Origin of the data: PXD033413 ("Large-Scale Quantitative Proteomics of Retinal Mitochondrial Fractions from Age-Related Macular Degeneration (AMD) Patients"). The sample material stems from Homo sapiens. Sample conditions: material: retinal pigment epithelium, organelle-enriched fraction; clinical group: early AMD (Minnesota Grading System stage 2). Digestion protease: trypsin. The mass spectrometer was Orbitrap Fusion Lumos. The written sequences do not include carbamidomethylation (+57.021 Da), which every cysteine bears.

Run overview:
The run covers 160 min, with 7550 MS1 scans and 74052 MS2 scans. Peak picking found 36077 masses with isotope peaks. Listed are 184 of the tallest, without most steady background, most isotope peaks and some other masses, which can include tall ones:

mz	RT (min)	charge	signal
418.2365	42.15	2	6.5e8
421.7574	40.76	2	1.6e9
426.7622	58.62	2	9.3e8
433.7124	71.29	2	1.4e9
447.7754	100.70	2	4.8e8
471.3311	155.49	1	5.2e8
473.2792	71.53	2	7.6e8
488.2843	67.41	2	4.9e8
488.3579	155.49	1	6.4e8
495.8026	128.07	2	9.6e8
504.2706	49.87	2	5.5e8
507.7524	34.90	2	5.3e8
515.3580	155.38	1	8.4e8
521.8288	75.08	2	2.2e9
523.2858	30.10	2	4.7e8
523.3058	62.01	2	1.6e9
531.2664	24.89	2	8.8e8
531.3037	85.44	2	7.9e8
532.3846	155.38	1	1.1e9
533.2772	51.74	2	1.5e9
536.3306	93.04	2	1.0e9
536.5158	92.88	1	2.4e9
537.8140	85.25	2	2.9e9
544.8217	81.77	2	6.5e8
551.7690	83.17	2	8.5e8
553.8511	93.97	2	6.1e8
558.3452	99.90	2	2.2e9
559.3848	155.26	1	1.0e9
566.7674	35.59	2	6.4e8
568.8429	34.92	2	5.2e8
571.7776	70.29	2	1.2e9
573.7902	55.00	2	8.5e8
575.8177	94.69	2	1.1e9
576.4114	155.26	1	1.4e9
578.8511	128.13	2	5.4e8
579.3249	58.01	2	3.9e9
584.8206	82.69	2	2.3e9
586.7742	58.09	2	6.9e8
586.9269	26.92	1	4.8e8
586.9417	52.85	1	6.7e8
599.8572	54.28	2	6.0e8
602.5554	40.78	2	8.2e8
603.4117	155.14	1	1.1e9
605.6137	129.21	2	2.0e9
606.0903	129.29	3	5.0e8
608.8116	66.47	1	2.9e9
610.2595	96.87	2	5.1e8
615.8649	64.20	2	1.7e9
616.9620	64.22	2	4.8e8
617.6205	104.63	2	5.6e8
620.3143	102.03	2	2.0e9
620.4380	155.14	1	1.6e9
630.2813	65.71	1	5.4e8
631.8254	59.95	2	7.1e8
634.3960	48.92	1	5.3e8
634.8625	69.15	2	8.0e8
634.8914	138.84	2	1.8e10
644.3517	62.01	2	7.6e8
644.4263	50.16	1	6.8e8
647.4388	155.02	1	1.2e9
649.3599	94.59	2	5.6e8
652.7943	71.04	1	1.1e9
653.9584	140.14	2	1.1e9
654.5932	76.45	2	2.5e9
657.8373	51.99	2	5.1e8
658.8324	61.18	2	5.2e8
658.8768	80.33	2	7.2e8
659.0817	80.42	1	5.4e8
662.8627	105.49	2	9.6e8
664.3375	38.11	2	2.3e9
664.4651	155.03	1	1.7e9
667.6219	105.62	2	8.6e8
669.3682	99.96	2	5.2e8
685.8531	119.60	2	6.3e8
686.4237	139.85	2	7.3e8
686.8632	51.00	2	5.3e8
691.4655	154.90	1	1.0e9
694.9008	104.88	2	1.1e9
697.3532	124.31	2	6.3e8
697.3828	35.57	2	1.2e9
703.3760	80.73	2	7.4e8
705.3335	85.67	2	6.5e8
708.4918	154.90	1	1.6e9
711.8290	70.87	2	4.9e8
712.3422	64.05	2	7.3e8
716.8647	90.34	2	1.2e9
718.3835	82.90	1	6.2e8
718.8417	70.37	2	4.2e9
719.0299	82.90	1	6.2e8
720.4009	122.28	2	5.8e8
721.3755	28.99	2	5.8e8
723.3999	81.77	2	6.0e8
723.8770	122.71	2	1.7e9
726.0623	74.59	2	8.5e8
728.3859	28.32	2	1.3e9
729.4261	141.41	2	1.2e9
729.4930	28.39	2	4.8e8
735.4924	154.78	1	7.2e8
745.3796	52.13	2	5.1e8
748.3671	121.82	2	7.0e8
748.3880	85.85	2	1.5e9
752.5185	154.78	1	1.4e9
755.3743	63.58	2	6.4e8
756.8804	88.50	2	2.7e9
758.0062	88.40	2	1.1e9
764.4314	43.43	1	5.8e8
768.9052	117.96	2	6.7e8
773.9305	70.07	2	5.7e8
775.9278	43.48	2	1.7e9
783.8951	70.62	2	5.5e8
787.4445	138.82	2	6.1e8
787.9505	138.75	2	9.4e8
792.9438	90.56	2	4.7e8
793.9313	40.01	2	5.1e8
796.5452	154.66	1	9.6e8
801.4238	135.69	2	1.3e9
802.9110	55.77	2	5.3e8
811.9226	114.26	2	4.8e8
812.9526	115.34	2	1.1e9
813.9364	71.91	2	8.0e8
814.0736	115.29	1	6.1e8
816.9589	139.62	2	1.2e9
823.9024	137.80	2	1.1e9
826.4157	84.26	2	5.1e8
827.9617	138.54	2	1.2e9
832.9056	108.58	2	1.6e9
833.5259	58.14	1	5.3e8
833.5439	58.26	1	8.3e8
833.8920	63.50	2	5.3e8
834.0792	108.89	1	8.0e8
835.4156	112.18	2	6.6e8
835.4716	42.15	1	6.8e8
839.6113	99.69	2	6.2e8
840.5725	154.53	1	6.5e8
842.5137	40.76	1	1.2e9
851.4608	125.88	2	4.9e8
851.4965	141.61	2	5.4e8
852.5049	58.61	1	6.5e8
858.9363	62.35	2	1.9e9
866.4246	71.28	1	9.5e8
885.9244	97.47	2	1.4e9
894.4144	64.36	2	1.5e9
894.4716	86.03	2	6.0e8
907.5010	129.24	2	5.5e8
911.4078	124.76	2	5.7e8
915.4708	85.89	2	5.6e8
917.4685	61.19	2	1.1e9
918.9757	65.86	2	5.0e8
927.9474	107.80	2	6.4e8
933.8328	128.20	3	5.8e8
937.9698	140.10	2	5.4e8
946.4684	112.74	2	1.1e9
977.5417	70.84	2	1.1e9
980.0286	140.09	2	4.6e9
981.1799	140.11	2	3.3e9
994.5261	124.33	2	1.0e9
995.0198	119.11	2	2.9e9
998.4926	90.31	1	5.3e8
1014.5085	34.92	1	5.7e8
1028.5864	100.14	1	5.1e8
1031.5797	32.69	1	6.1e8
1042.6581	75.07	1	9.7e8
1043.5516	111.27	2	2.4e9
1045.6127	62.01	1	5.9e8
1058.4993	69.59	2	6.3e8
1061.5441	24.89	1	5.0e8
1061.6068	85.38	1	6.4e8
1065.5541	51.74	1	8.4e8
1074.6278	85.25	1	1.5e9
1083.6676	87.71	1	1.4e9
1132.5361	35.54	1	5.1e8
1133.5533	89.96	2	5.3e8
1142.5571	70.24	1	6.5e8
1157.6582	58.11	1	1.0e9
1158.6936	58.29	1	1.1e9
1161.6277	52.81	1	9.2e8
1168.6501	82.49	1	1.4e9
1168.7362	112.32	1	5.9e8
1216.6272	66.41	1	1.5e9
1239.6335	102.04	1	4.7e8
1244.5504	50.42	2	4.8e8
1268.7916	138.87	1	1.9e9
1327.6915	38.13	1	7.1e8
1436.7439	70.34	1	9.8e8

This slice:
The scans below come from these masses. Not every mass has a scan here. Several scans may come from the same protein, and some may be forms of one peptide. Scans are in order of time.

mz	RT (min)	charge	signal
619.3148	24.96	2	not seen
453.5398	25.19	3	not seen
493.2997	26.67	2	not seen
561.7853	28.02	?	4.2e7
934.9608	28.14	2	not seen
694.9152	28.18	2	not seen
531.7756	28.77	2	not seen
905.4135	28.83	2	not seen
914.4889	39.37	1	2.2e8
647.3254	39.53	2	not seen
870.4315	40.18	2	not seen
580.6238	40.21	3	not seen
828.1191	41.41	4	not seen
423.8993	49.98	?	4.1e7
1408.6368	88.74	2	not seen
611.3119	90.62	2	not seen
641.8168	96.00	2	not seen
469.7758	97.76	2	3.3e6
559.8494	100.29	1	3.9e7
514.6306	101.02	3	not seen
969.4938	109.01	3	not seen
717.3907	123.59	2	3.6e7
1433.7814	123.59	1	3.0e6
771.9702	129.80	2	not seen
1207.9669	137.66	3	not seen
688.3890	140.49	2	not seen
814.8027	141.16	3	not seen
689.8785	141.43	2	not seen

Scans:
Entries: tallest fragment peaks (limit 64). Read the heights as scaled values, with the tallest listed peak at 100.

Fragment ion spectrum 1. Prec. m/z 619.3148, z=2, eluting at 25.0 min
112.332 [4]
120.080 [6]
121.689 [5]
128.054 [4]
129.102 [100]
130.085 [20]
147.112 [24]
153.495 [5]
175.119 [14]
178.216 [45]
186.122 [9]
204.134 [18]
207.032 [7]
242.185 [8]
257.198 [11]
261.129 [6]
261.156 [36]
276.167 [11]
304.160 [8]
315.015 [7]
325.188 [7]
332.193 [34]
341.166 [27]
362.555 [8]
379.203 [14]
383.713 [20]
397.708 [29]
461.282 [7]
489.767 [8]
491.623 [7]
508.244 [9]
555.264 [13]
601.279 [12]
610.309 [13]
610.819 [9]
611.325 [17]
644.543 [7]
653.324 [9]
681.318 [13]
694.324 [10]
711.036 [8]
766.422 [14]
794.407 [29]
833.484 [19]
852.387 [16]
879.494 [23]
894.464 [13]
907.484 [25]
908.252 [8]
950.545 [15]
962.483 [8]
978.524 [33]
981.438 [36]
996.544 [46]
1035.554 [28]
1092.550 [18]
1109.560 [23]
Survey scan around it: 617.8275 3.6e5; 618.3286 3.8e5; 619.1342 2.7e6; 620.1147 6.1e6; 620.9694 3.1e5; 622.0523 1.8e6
Fragment annotation:
- 147.112: y1+
- 379.203: y3+
- 508.244: y4+
- 694.324: y5+
- 852.387: y7+
- 981.438: y8+
- 555.264: y9++
- 257.198: b2+
- 129.102: y1-H2O+
- 130.085: y1-NH3+
- 610.309: p-H2O++
Best match: KKESAWEMTK [99%]
Protein: H(+)/Cl(-) exchange transporter 3 (CLCN3, P51790)
Probable co-eluting peptide: RMGHAGAIIAGGK [z=2] - y2+ 204.134, y3+ 261.156, y4+ 332.193, b8+ 794.407, b11+ 1035.554

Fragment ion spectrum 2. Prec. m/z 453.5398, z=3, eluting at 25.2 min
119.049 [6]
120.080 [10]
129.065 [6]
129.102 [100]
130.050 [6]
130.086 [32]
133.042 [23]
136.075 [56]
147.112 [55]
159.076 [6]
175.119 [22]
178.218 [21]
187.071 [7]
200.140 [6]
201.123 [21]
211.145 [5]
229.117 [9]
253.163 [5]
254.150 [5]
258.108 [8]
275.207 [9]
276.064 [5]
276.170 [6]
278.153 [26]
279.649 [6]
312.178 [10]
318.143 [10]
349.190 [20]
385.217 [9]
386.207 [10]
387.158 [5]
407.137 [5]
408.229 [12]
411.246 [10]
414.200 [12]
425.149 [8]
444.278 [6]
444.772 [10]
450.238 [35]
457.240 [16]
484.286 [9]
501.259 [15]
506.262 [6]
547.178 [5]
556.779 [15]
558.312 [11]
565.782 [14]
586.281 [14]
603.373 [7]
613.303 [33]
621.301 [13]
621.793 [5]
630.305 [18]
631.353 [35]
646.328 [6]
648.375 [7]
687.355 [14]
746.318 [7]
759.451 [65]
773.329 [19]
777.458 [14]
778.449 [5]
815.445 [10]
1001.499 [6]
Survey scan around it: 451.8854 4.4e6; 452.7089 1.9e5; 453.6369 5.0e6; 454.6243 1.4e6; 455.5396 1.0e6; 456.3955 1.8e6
Fragment annotation:
- 147.112: y1+
- 278.153: y2+
- 349.190: y3+
- 450.238: y4+
- 613.303: y5+
- 773.329: y6+
- 200.140: b2+
- 386.207: b4+
- 457.240: b5+
- 586.281: b6+
- 746.318: b7+
- 129.102: y1-H2O+
- 130.086: y1-NH3+
- 253.163: b3-H2O+
- 254.150: b3-NH3+
- 258.108: ADA internal
- 407.137: CYT-H2O internal
- 425.149: CYT internal
- 133.042: Imm-C(cam)
- 136.075: Imm-Y
Best match: AKADAECYTAMK [99%]
Protein: Erlin-2 (ERLIN2, O94905)

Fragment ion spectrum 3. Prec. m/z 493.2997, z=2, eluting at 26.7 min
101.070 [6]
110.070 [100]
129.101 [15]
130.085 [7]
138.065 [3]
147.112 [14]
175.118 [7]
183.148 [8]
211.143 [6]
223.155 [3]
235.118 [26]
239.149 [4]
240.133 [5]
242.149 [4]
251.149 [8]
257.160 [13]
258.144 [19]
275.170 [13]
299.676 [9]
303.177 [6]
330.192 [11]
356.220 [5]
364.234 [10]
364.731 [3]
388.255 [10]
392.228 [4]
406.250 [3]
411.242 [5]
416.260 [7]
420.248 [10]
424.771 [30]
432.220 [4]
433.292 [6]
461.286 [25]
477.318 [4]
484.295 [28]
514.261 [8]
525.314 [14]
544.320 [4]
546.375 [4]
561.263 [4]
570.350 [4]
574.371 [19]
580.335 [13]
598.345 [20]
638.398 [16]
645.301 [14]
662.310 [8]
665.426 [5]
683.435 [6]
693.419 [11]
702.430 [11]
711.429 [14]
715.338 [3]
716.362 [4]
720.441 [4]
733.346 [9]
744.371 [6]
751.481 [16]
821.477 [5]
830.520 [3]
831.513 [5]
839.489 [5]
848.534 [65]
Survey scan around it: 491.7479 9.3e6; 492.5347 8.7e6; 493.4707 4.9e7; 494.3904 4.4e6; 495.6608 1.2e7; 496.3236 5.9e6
Fragment annotation:
- 147.112: y1+
- 275.170: y2+
- 388.255: y3+
- 525.314: y4+
- 638.398: y5+
- 751.481: y6+
- 848.534: y7+
- 424.771: y7++
- 235.118: b2+
- 461.286: b4+
- 598.345: b5+
- 299.676: b5++
- 711.429: b6+
- 356.220: b6++
- 839.489: b7+
- 420.248: b7++
- 129.101: y1-H2O+
- 130.085: y1-NH3+
- 257.160: y2-H2O+
- 258.144: y2-NH3+
- 831.513: y7-NH3+
- 416.260: y7-NH3++
- 330.192: b3-H2O+
- 580.335: b5-H2O+
- 693.419: b6-H2O+
- 821.477: b7-H2O+
- 411.242: b7-H2O++
- 433.292: a4+
- 570.350: a5+
- 683.435: a6+
- 484.295: p-H2O++
- 183.148: PL-CO internal
- 211.143: PL internal
- 223.155: LH-CO internal
- 242.149: IQ internal
- 251.149: LH internal
- 364.234: LLH internal
- 477.318: LLHI internal
- 574.371: PLLHI internal
- 702.430: PLLHIQ internal
- 101.070: Imm-Q
- 110.070: Imm-H
Best match: HPLLHIQK [99%]
Protein: Endoplasmic reticulum resident protein 44 (ERP44, Q9BS26)

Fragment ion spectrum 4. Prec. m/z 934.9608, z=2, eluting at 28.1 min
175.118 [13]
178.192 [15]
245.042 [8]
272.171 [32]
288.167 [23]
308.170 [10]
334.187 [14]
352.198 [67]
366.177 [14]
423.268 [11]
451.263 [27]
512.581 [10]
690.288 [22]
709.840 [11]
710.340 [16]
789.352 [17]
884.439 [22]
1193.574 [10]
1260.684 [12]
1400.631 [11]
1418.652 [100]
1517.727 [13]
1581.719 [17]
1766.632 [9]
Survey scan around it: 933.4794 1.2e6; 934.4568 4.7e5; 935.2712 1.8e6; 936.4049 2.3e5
Fragment annotation:
- 175.118: y1+
- 884.439: y7+
- 1418.652: y12+
- 709.840: y12++
- 1517.727: y13+
- 352.198: b3+
- 451.263: b4+
- 1400.631: y12-H2O+
- 334.187: b3-H2O+
- 423.268: a4+
- 710.340: y12++ isotope
Best match: LTHVPQGHDGELLCHR [90%]
Protein: Epididymis-specific alpha-mannosidase (MAN2B2, Q9Y2E5)

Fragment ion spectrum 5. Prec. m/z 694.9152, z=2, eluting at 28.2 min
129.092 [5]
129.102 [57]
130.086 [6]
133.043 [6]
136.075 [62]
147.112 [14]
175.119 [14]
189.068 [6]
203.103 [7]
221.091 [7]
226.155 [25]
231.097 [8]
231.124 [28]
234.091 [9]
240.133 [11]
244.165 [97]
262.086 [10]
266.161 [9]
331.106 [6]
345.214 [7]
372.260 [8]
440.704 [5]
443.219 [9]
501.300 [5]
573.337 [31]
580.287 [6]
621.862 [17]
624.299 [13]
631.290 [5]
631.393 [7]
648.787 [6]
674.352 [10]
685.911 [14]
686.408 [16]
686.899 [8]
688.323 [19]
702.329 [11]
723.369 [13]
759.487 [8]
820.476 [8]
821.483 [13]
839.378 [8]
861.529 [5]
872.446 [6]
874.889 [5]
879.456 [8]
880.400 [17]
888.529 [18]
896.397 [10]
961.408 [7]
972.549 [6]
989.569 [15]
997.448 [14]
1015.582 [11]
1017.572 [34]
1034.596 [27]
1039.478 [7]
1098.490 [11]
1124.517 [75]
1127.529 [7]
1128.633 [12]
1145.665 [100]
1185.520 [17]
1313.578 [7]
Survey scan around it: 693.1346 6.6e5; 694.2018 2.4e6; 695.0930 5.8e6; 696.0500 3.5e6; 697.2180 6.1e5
Fragment annotation:
- 147.112: y1+
- 244.165: y2+
- 372.260: y3+
- 501.300: y4+
- 631.393: b5+
- 759.487: b6+
- 888.529: b7+
- 1017.572: b8+
- 1145.665: b9+
- 573.337: b9++
- 621.862: b10++
- 129.102: y1-H2O+
- 130.086: y1-NH3+
- 226.155: y2-H2O+
- 1128.633: b9-NH3+
- 685.911: p-H2O++
- 686.408: p-NH3++
Best match: RLFTLKEEKPK [99%]
Protein: ADP-ribosylation factor-like protein 6-interacting protein 1 (ARL6IP1, Q15041)

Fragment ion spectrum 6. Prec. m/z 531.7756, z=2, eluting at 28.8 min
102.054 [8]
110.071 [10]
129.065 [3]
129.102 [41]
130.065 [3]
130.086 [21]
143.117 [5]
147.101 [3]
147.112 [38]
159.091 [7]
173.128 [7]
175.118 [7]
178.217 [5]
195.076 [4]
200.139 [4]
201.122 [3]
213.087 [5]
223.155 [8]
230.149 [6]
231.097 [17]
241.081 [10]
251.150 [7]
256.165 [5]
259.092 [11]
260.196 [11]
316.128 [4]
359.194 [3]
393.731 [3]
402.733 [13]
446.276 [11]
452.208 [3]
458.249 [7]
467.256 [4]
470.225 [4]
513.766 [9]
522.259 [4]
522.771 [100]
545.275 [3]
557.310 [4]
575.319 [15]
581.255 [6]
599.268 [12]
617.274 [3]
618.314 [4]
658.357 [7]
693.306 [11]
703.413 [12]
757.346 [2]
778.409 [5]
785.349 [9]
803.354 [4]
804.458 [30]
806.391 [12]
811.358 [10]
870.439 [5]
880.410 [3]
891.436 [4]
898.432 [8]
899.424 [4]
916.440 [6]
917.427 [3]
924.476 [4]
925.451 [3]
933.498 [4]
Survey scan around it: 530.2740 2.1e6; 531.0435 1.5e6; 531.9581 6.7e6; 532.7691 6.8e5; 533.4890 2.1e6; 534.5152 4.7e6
Fragment annotation:
- 147.112: y1+
- 260.196: y2+
- 446.276: y3+
- 575.319: y4+
- 703.413: y5+
- 804.458: y6+
- 402.733: y6++
- 933.498: y7+
- 467.256: y7++
- 259.092: b2+
- 617.274: b5+
- 803.354: b6+
- 916.440: b7+
- 129.102: y1-H2O+
- 130.086: y1-NH3+
- 557.310: y4-H2O+
- 393.731: y6-H2O++
- 458.249: y7-H2O++
- 241.081: b2-H2O+
- 470.225: b4-H2O+
- 599.268: b5-H2O+
- 785.349: b6-H2O+
- 898.432: b7-H2O+
- 102.054: a1+
- 231.097: a2+
- 522.771: p-H2O++
- 230.149: TK internal
- 316.128: EW internal
- 359.194: ETK internal
- 159.091: Imm-W
Best match: EETKEWLK [99%]
Protein: Anoctamin-10 (ANO10, Q9NW15)

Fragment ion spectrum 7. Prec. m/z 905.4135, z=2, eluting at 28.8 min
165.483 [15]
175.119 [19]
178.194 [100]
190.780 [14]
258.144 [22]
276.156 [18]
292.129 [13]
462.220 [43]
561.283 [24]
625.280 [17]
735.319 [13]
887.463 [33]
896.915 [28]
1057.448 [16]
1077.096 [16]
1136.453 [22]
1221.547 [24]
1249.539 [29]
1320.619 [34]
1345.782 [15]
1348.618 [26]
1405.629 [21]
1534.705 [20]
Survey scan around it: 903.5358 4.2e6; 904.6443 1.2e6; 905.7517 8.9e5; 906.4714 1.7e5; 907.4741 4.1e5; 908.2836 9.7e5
Fragment annotation:
- 276.156: y2+
- 462.220: y4+
- 561.283: y5+
- 292.129: b2+
- 735.319: b6+
- 1136.453: b10+
- 1249.539: b11+
- 625.280: b11++
- 1348.618: b12+
- 1405.629: b13+
- 1534.705: b14+
- 258.144: y2-H2O+
- 1221.547: a11+
- 1320.619: a12+
- 896.915: p-NH3++
Best match: YQGRDDEASNLVGEEK [90%]
Protein: Rho GTPase-activating protein 18 (ARHGAP18, Q8N392)

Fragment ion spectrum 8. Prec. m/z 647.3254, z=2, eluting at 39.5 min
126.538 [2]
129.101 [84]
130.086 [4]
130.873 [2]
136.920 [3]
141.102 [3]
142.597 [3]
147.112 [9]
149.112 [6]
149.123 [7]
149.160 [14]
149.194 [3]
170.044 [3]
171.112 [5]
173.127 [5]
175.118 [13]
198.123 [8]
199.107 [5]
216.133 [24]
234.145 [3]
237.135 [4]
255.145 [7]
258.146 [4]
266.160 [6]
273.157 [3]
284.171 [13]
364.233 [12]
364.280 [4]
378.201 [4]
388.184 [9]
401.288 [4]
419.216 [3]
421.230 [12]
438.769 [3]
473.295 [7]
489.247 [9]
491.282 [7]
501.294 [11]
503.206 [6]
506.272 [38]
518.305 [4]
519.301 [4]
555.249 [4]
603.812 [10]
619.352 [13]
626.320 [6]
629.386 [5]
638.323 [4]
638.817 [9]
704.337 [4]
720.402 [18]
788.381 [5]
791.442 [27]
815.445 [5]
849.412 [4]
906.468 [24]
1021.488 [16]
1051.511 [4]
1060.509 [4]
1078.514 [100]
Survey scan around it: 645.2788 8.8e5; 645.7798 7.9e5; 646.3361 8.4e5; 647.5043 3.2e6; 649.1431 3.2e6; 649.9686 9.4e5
Fragment annotation:
- 175.118: y1+
- 506.272: y4+
- 619.352: y5+
- 720.402: y6+
- 791.442: y7+
- 906.468: y8+
- 1021.488: y9+
- 1078.514: y10+
- 603.812: y11++
- 216.133: b2+
- 273.157: b3+
- 388.184: b4+
- 503.206: b5+
- 788.381: b8+
- 489.247: y4-NH3+
- 1060.509: y10-H2O+
- 198.123: b2-H2O+
- 199.107: b2-NH3+
- 255.145: b3-H2O+
- 638.323: p-H2O++
- 638.817: p-NH3++
Best match: SKGDDATLPSFR [99%]
Protein: Rho GTPase-activating protein 18 (ARHGAP18, Q8N392)

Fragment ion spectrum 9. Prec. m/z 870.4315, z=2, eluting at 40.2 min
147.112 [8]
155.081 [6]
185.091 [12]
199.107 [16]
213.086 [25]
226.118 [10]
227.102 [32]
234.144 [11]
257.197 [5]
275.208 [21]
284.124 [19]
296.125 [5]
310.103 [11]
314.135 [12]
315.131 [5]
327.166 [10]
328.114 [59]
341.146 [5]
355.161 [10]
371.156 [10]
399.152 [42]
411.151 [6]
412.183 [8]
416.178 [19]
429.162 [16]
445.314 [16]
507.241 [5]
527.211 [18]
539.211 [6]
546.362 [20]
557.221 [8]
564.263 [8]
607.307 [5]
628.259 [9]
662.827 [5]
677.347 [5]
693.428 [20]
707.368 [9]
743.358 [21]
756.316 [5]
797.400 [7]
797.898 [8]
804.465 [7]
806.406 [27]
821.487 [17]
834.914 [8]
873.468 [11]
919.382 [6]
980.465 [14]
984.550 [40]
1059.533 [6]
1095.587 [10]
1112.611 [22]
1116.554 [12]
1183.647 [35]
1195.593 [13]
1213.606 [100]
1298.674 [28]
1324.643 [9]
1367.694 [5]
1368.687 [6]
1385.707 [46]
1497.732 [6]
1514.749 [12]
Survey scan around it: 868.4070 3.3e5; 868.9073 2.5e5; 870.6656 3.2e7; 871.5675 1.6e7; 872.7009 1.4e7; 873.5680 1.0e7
Fragment annotation:
- 147.112: y1+
- 275.208: y2+
- 445.314: y4+
- 546.362: y5+
- 693.428: y6+
- 821.487: y7+
- 984.550: y8+
- 1112.611: y9+
- 1183.647: y10+
- 1298.674: y11+
- 1385.707: y12+
- 1514.749: y13+
- 806.406: y14++
- 834.914: y15++
- 226.118: b3+
- 355.161: b4+
- 557.221: b6+
- 628.259: b7+
- 756.316: b8+
- 919.382: b9+
- 257.197: y2-H2O+
- 804.465: y7-NH3+
- 1095.587: y9-NH3+
- 1367.694: y12-H2O+
- 1368.687: y12-NH3+
- 1497.732: y13-NH3+
- 797.400: y14-H2O++
- 797.898: y14-NH3++
- 539.211: b6-H2O+
- 327.166: a4+
- 155.081: GP internal
- 199.107: PE-CO internal
- 227.102: PE internal
- 284.124: GPE internal
- 296.125: PES-H2O internal
- 314.135: PES internal
- 315.131: DAQ internal
- 371.156: GPES internal
- 429.162: PESD internal
Best match: AGPESDAQYQFTGIKK [99%]
Protein: ATP synthase F(0) complex subunit k, mitochondrial (ATP5MK, Q96IX5)

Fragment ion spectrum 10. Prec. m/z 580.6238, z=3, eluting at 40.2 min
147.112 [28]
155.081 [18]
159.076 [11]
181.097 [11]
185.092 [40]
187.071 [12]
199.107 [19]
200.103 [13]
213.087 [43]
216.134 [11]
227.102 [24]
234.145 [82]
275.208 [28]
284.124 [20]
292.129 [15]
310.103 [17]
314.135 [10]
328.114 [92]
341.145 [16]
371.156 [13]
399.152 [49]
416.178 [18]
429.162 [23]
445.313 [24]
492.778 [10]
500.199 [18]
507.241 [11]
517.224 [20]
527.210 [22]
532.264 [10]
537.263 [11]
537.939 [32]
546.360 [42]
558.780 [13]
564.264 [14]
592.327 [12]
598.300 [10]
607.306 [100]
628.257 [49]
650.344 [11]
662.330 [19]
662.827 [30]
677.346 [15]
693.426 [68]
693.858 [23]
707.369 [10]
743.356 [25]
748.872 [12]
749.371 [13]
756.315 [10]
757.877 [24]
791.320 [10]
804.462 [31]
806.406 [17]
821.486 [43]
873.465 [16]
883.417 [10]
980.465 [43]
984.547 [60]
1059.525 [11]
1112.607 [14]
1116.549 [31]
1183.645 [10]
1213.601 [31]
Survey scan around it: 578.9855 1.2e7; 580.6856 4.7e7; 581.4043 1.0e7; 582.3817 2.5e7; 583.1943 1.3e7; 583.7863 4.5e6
Same neutral mass as scan 9, at another charge and at about the same time. Recurring here: scan 9's y4+, y5+, y6+, y7+, y8+, y9+, y10+ and y14++.
Fragment annotation:
- 147.112: y1+
- 275.208: y2+
- 445.313: y4+
- 546.360: y5+
- 693.426: y6+
- 821.486: y7+
- 984.547: y8+
- 492.778: y8++
- 1112.607: y9+
- 1183.645: y10+
- 592.327: y10++
- 757.877: y13++
- 806.406: y14++
- 537.939: y14+++
- 628.257: b7+
- 756.315: b8+
- 804.462: y7-NH3+
- 748.872: y13-H2O++
- 749.371: y13-NH3++
- 284.124: GPE internal
- 314.135: PES internal
- 371.156: GPES internal
- 429.162: PESD internal
- 500.199: PESDA internal
Best match: AGPESDAQYQFTGIKK [99%]
Protein: ATP synthase F(0) complex subunit k, mitochondrial (ATP5MK, Q96IX5)

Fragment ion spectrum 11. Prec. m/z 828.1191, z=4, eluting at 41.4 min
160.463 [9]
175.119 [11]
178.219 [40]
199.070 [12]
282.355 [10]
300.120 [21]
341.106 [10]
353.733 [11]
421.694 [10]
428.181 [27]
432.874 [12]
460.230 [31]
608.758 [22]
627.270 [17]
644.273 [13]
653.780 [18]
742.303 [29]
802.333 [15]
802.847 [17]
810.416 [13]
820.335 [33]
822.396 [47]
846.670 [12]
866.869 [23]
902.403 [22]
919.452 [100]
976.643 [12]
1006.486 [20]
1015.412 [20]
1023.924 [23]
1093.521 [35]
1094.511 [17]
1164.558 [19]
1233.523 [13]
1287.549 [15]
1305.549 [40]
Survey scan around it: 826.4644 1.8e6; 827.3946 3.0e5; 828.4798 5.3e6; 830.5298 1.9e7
Fragment annotation:
- 822.396: y7+
- 919.452: y8+
- 460.230: y8++
- 1006.486: y9+
- 1093.521: y10+
- 1164.558: y11+
- 820.335: b7+
- 1305.549: b12+
- 802.847: b15++
- 866.869: b16++
- 1023.924: b19++
- 802.333: b7-H2O+
- 608.758: b11-H2O++
- 1287.549: b12-H2O+
- 644.273: b12-H2O++
- 1015.412: b19-NH3++
- 300.120: P(ox)GE internal
- 428.181: P(ox)GEQ internal
- 627.270: P(ox)GEQAQ internal
Best match: EFHHGPDPTDTAP(ox)GEQAQDVASSPPESSFQK [35%]
Protein: Endoplasmic reticulum resident protein 44 (ERP44, Q9BS26), if the peptide is right

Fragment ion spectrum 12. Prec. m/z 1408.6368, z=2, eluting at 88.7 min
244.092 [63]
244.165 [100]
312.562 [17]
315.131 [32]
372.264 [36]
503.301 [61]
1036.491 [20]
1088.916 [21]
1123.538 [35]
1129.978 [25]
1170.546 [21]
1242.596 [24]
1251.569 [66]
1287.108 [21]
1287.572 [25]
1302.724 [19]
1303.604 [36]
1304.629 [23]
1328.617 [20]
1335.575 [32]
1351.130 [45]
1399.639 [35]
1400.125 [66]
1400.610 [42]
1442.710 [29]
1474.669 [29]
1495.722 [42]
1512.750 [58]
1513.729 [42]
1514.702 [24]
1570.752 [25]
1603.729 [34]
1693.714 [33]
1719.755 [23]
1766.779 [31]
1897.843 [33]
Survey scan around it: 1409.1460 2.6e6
Fragment annotation:
- 244.165: y2+
- 372.264: y3+
- 503.301: y4+
- 1123.538: y10+
- 1442.710: y12+
- 1570.752: y13+
- 1251.569: y20++
- 1287.108: y21++
- 1351.130: y23++
- 244.092: b3+
- 315.131: b4+
- 1693.714: b14+
- 1335.575: b23++
- 1242.596: y20-H2O++
- 1399.639: p-H2O++
- 1400.125: p-NH3++
Best match: DAGAPTYMYEFQYRPSFSSDMKPK [90%]
Protein: Liver carboxylesterase 1 (CES1, P23141)

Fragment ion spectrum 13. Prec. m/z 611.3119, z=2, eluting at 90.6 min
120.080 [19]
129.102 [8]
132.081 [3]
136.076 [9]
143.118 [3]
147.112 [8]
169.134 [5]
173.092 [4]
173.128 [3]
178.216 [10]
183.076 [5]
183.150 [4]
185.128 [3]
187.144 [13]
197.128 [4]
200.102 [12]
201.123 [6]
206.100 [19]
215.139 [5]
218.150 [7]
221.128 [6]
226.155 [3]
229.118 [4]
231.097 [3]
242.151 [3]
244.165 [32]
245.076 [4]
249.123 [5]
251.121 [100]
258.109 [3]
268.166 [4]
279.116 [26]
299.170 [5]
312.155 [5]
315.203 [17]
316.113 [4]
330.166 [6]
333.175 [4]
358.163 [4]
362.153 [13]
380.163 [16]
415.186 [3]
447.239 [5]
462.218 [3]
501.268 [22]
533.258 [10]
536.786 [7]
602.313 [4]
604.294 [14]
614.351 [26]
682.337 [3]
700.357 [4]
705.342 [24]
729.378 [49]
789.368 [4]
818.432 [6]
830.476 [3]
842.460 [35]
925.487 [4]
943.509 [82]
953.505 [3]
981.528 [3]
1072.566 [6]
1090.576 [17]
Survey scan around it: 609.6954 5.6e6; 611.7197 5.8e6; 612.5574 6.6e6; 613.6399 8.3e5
Fragment annotation:
- 147.112: y1+
- 244.165: y2+
- 315.203: y3+
- 501.268: y5+
- 614.351: y6+
- 729.378: y7+
- 842.460: y8+
- 943.509: y9+
- 1090.576: y10+
- 279.116: b2+
- 380.163: b3+
- 129.102: y1-H2O+
- 226.155: y2-H2O+
- 299.170: y6-NH3++
- 1072.566: y10-H2O+
- 536.786: y10-H2O++
- 362.153: b3-H2O+
- 251.121: a2+
- 602.313: p-H2O++
- 187.144: TI-CO internal
- 197.128: TI-H2O internal
- 201.123: ID-CO internal
- 215.139: TI internal
- 221.128: FT-CO internal
- 229.118: ID internal
- 249.123: FT internal
- 258.109: GEA internal
- 312.155: TID-H2O internal
- 330.166: TID internal
- 415.186: DIGE internal
- 120.080: Imm-F
Best match: MFTIDIGEAPK [99%]
Protein: Transmembrane emp24 domain-containing protein 2 (TMED2, Q15363)

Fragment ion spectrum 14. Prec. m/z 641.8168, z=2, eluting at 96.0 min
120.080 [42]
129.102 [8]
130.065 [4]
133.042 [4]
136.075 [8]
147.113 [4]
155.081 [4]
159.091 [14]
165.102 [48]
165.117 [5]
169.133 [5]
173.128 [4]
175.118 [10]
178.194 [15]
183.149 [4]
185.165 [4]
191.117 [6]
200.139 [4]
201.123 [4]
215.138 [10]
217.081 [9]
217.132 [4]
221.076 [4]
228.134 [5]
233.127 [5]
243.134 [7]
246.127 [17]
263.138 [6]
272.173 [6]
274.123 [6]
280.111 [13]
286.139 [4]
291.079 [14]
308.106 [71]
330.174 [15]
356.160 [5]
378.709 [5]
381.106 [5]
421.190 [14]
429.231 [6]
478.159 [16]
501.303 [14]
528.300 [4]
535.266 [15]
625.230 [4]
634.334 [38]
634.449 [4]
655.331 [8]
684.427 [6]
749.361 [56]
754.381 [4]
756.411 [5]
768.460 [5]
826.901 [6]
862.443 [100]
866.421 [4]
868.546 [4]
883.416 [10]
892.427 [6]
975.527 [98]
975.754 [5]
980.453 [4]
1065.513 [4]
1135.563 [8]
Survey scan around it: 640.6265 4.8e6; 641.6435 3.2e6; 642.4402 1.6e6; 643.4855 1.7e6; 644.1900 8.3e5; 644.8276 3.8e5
Fragment annotation:
- 175.118: y1+
- 535.266: y4+
- 634.334: y5+
- 749.361: y6+
- 862.443: y7+
- 975.527: y8+
- 1135.563: y9+
- 308.106: b2+
- 421.190: b3+
- 280.111: a2+
- 173.128: TV-CO internal
- 201.123: TV internal
- 246.127: CI-CO internal
- 274.123: CI internal
- 120.080: Imm-F
- 133.042: Imm-C(cam)
Best match: FCILDVCTVR [99%]
Protein: E3 ubiquitin-protein ligase TM129 (TMEM129, A0AVI4)

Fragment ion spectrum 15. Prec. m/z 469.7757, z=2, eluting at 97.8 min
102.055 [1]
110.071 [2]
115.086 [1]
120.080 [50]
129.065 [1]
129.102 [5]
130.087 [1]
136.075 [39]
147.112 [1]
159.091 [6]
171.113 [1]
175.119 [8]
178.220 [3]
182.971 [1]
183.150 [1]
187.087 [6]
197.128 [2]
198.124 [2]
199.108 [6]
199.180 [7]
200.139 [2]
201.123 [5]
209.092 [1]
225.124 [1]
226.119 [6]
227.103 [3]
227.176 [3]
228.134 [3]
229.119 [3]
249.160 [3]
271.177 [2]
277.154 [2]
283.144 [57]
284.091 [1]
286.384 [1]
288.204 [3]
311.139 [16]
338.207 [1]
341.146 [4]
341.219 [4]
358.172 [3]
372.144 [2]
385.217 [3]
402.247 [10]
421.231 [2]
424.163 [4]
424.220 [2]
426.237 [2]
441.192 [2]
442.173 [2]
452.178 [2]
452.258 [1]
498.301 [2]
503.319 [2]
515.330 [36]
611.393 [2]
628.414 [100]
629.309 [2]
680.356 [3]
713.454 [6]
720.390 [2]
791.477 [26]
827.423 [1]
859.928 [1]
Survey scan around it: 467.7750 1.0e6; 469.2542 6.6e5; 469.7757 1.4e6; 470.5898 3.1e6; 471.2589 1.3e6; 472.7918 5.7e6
Fragment annotation:
- 175.119: y1+
- 288.204: y2+
- 402.247: y3+
- 515.330: y4+
- 628.414: y5+
- 791.477: y6+
- 311.139: b2+
- 424.220: b3+
- 271.177: y2-NH3+
- 385.217: y3-NH3+
- 498.301: y4-NH3+
- 611.393: y5-NH3+
- 283.144: a2+
- 199.180: LL-CO internal
- 200.139: LN-CO internal
- 227.176: LL internal
- 228.134: LN internal
- 249.160: YL-CO internal
- 277.154: YL internal
- 341.219: LLN internal
- 120.080: Imm-F
- 136.075: Imm-Y
Best match: FYLLNIR [99%]
Protein: Protein wntless homolog (WLS, Q5T9L3)

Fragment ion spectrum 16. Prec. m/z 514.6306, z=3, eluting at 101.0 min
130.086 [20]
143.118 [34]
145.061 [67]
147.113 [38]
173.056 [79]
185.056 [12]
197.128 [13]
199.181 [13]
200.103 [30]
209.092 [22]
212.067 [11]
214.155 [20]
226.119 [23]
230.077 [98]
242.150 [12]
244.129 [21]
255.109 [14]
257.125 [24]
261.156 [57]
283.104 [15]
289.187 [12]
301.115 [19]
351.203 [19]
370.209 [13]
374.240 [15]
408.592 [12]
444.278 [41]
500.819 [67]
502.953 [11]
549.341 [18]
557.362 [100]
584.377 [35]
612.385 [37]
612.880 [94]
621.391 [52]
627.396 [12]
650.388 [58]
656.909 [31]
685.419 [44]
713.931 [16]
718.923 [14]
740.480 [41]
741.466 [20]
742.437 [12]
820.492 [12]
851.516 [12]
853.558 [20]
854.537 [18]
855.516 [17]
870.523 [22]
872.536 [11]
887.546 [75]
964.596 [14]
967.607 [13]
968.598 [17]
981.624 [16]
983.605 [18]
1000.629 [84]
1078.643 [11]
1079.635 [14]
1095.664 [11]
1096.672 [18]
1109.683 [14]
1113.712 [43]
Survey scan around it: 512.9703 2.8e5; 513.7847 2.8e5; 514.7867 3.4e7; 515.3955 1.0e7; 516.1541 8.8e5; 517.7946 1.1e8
Fragment annotation:
- 147.113: y1+
- 261.156: y2+
- 374.240: y3+
- 584.377: y5+
- 740.480: y6+
- 887.546: y7+
- 444.278: y7++
- 1000.629: y8+
- 500.819: y8++
- 1113.712: y9+
- 557.362: y9++
- 621.391: y10++
- 656.909: y11++
- 685.419: y12++
- 713.931: y13++
- 173.056: b2+
- 230.077: b3+
- 301.115: b4+
- 130.086: y1-NH3+
- 244.129: y2-NH3+
- 870.523: y7-NH3+
- 983.605: y8-NH3+
- 612.880: y10-NH3++
- 212.067: b3-H2O+
- 283.104: b4-H2O+
- 145.061: a2+
- 200.103: AQ internal
- 214.155: QL-CO internal
- 242.150: QL internal
- 257.125: GAQ internal
- 370.209: GAQL internal
Best match: DGGAQLLFRPLLNK [99%]
Protein: Anoctamin-10 (ANO10, Q9NW15)

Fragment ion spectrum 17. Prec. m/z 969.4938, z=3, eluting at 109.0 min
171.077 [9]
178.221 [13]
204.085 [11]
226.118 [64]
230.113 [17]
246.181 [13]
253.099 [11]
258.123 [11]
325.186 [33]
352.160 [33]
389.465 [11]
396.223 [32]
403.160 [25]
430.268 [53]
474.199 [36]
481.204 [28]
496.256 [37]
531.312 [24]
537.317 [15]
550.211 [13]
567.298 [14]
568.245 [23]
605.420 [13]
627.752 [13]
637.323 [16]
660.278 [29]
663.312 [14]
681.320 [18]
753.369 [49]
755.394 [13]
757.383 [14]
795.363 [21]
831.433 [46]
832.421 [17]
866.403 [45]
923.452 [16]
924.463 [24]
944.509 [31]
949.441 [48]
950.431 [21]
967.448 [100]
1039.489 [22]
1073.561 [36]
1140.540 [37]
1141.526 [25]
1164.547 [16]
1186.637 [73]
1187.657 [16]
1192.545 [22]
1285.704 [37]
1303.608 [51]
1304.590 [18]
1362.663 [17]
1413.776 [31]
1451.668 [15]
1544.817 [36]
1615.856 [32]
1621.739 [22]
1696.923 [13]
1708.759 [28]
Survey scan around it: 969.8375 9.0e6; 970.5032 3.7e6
Fragment annotation:
- 246.181: y2+
- 430.268: y4+
- 531.312: y5+
- 831.433: y7+
- 944.509: y8+
- 1073.561: y9+
- 1186.637: y10+
- 1285.704: y11+
- 1413.776: y12+
- 1544.817: y13+
- 1615.856: y14+
- 352.160: b3+
- 481.204: b4+
- 568.245: b5+
- 681.320: b6+
- 795.363: b7+
- 866.403: b8+
- 967.448: b9+
- 1192.545: b11+
- 1362.663: b13+
- 1621.739: b15+
- 1696.923: y15-H2O+
- 663.312: b6-H2O+
- 949.441: b9-H2O+
- 950.431: b9-NH3+
- 226.118: PQ internal
- 325.186: PQV internal
- 396.223: PQVA internal
Best match: VDHESLNATPQVAMQVLEIHYTPSVK [99%]
Protein: Cell adhesion molecule 2 (CADM2, Q8N3J6)

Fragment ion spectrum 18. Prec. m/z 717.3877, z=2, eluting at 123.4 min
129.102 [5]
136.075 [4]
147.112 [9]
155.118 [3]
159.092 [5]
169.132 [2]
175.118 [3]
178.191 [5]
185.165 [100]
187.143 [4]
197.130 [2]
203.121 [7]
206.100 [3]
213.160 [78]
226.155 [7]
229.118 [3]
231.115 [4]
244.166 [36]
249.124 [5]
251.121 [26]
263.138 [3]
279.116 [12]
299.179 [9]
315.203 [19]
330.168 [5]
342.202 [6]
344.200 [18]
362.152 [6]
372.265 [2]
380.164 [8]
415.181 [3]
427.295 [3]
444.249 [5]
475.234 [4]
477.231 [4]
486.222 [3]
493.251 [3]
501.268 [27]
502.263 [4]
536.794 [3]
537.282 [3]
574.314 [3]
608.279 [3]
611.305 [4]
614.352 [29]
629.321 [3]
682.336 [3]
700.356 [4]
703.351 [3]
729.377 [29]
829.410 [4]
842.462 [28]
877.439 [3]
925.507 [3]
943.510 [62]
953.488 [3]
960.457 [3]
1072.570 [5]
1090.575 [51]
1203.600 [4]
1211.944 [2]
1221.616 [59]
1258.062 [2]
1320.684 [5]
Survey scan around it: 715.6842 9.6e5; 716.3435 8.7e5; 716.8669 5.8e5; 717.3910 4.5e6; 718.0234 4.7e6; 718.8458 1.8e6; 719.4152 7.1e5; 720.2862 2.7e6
Compared with scan 13, the neutral mass is about 212.15 Da heavier. Shared peaks include that scan's y2+, y3+, y5+, y6+, y7+, y8+, y9+ and y10+.
Fragment annotation:
- 147.112: y1+
- 244.166: y2+
- 315.203: y3+
- 444.249: y4+
- 501.268: y5+
- 614.352: y6+
- 729.377: y7+
- 842.462: y8+
- 943.510: y9+
- 1090.575: y10+
- 1221.616: y11+
- 1320.684: y12+
- 213.160: b2+
- 344.200: b3+
- 129.102: y1-H2O+
- 226.155: y2-H2O+
- 925.507: y9-H2O+
- 1072.570: y10-H2O+
- 537.282: y10-NH3++
- 1203.600: y11-H2O+
- 185.165: a2+
- 203.121: VM-CO internal
- 229.118: ID internal
- 231.115: VM internal
- 249.124: FT internal
- 251.121: MF-CO internal
- 279.116: MF internal
- 330.168: TID internal
- 342.202: IDI internal
- 362.152: MFT-H2O internal
- 380.164: MFT internal
- 415.181: DIGE internal
- 477.231: FTID internal
- 493.251: MFTI internal
Best match: IVMFTIDIGEAPK [99%]
Protein: Transmembrane emp24 domain-containing protein 2 (TMED2, Q15363)

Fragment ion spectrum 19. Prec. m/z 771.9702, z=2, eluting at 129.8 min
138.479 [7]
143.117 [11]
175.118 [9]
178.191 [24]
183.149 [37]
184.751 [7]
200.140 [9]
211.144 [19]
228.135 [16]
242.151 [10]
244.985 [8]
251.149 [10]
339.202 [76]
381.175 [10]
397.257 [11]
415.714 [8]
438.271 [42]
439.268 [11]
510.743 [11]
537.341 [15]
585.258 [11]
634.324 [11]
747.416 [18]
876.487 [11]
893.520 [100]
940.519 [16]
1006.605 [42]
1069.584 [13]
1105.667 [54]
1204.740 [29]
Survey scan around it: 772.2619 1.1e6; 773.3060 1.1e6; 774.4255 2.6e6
Fragment annotation:
- 397.257: y3+
- 893.520: y8+
- 1006.605: y9+
- 1105.667: y10+
- 1204.740: y11+
- 211.144: b2+
- 339.202: b3+
- 438.271: b4+
- 537.341: b5+
- 876.487: y8-NH3+
- 183.149: a2+
- 200.140: QV-CO internal
- 228.135: QV internal
- 242.151: LQ internal
- 251.149: LH internal
Best match: PLQVVLPNTALHLK [90%]
Protein: Major vault protein (MVP, Q14764)

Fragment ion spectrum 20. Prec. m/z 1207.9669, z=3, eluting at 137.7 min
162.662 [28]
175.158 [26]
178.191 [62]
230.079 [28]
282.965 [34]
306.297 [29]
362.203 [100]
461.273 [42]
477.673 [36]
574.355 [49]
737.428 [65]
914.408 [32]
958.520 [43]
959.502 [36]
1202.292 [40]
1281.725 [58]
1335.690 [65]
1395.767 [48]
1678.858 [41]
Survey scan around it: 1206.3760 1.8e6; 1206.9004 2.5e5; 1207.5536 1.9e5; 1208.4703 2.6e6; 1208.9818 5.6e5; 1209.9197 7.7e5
Fragment annotation:
- 362.203: y4+
- 461.273: y5+
- 574.355: y6+
- 737.428: y7+
- 1335.690: y12+
- 1678.858: y15+
- 230.079: b3+
- 958.520: b9+
- 1281.725: b12+
- 1395.767: b13+
- 1202.292: p-NH3+++
Best match: DGGAQLLFRPLLNKYEQETLENQNLYLVGASK [90%]
Protein: Anoctamin-10 (ANO10, Q9NW15)

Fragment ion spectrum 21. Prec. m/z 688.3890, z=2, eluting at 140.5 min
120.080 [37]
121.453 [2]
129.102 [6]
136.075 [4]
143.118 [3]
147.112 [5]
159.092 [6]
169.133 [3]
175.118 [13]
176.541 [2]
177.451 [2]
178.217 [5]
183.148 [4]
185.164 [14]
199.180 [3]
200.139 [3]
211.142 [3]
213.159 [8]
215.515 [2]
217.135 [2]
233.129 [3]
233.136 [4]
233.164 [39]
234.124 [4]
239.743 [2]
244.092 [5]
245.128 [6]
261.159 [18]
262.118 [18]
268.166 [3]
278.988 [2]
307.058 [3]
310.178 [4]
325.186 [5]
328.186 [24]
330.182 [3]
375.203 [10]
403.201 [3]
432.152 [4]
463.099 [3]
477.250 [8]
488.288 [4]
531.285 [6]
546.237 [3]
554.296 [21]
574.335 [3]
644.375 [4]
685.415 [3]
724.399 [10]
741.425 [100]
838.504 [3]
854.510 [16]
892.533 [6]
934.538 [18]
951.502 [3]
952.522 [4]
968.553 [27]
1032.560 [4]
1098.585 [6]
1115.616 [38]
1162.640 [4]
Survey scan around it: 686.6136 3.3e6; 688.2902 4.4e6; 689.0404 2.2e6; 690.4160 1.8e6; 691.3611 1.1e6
Fragment annotation:
- 175.118: y1+
- 531.285: y4+
- 644.375: y5+
- 741.425: y6+
- 854.510: y7+
- 968.553: y8+
- 1115.616: y9+
- 261.159: b2+
- 724.399: y6-NH3+
- 1098.585: y9-NH3+
- 233.164: a2+
- 183.148: LP-CO internal
- 211.142: LP internal
- 234.124: FN-CO internal
- 262.118: FN internal
- 325.186: NLP internal
- 375.203: LFN internal
- 488.288: LFNL internal
- 120.080: Imm-F
Best match: FLFNLPLNIER [99%]
Protein: Exocyst complex component 2 (EXOC2, Q96KP1)

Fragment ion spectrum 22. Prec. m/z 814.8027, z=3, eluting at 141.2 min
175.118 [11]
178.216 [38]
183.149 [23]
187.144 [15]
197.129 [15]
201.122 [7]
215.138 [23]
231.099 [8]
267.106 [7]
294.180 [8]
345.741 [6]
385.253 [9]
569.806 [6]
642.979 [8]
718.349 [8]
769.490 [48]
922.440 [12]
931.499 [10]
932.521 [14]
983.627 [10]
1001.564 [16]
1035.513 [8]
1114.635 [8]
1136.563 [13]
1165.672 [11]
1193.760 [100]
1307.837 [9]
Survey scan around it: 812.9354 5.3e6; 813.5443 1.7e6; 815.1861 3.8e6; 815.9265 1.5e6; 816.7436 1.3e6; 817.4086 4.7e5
Fragment annotation:
- 175.118: y1+
- 769.490: y7+
- 385.253: y7++
- 983.627: y9+
- 1193.760: y11+
- 1114.635: y20++
- 215.138: b2+
- 1136.563: b10+
- 197.129: b2-H2O+
- 187.144: a2+
- 201.122: SL internal
- 231.099: TE internal
- 267.106: EH internal
Best match: ITENGLEIEHIPITLPIIASLR [90%]
Protein: Protein C3orf33 (C3orf33, Q6P1S2)

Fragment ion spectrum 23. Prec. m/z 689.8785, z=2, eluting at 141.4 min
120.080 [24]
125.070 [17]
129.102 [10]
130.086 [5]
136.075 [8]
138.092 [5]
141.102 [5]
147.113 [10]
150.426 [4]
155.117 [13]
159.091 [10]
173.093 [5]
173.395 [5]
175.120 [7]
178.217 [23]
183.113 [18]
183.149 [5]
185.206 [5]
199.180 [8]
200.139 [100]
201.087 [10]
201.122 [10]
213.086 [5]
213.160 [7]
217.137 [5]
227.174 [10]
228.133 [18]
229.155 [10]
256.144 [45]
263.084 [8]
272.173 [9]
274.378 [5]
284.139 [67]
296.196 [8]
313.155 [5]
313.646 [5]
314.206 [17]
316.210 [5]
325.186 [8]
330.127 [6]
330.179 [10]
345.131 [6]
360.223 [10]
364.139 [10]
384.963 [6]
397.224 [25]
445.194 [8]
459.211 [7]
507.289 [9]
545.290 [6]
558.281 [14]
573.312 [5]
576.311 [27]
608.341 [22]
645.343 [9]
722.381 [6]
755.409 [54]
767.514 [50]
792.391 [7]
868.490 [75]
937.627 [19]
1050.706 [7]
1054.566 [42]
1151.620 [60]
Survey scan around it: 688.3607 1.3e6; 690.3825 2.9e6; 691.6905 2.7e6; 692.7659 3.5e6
Fragment annotation:
- 147.113: y1+
- 360.223: y3+
- 507.289: y4+
- 608.341: y5+
- 755.409: y6+
- 868.490: y7+
- 1054.566: y8+
- 1151.620: y9+
- 576.311: y9++
- 228.133: b2+
- 325.186: b3+
- 129.102: y1-H2O+
- 130.086: y1-NH3+
- 229.155: y2-NH3+
- 200.139: a2+
- 256.144: PW-CO internal
- 284.139: PW internal
- 397.224: LPW internal
- 120.080: Imm-F
- 159.091: Imm-W
Best match: NLPWLFTFNVK [99%]
Protein: Band 4.1-like protein 2 (EPB41L2, O43491)

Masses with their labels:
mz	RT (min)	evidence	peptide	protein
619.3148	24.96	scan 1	KKESAWEMTK	CLCN3
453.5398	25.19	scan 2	AKADAECYTAMK	ERLIN2
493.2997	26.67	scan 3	HPLLHIQK	ERP44
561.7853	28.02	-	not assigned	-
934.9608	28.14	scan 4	LTHVPQGHDGELLCHR	MAN2B2
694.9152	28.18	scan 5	RLFTLKEEKPK	ARL6IP1
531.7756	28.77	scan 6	EETKEWLK	ANO10
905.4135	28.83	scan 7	YQGRDDEASNLVGEEK	ARHGAP18
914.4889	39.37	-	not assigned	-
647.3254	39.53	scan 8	SKGDDATLPSFR	ARHGAP18
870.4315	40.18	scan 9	AGPESDAQYQFTGIKK	ATP5MK
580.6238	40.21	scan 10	AGPESDAQYQFTGIKK	ATP5MK
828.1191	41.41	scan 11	EFHHGPDPTDTAP(ox)GEQAQDVASSPPESSFQK (only a guess)	ERP44, if the peptide is right
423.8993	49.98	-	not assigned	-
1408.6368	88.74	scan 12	DAGAPTYMYEFQYRPSFSSDMKPK	CES1
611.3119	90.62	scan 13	MFTIDIGEAPK	TMED2
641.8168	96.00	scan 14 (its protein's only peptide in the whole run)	FCILDVCTVR	TMEM129 (rests on one peptide)
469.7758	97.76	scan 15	FYLLNIR	WLS
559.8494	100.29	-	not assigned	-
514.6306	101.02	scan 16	DGGAQLLFRPLLNK	ANO10
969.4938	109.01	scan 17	VDHESLNATPQVAMQVLEIHYTPSVK	CADM2
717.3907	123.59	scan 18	IVMFTIDIGEAPK	TMED2
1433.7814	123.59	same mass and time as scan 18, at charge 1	IVMFTIDIGEAPK	TMED2
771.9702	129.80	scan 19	PLQVVLPNTALHLK	MVP
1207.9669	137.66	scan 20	DGGAQLLFRPLLNKYEQETLENQNLYLVGASK	ANO10
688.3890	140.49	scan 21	FLFNLPLNIER	EXOC2
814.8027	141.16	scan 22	ITENGLEIEHIPITLPIIASLR	C3orf33
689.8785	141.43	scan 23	NLPWLFTFNVK	EPB41L2

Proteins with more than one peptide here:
- Scans 6, 16 and 20: 3 peptides of Anoctamin-10 (ANO10, Q9NW15). These scans cover residues 29-36 and 45-76 of its 660 residues.
- Scans 7 and 8: 2 peptides of Rho GTPase-activating protein 18 (ARHGAP18, Q8N392). These scans cover residues 201-216 and 254-265 of its 663 residues.
- Scans 13 and 18: 2 peptides of Transmembrane emp24 domain-containing protein 2 (TMED2, Q15363). These scans cover residues 105-117 of its 201 residues.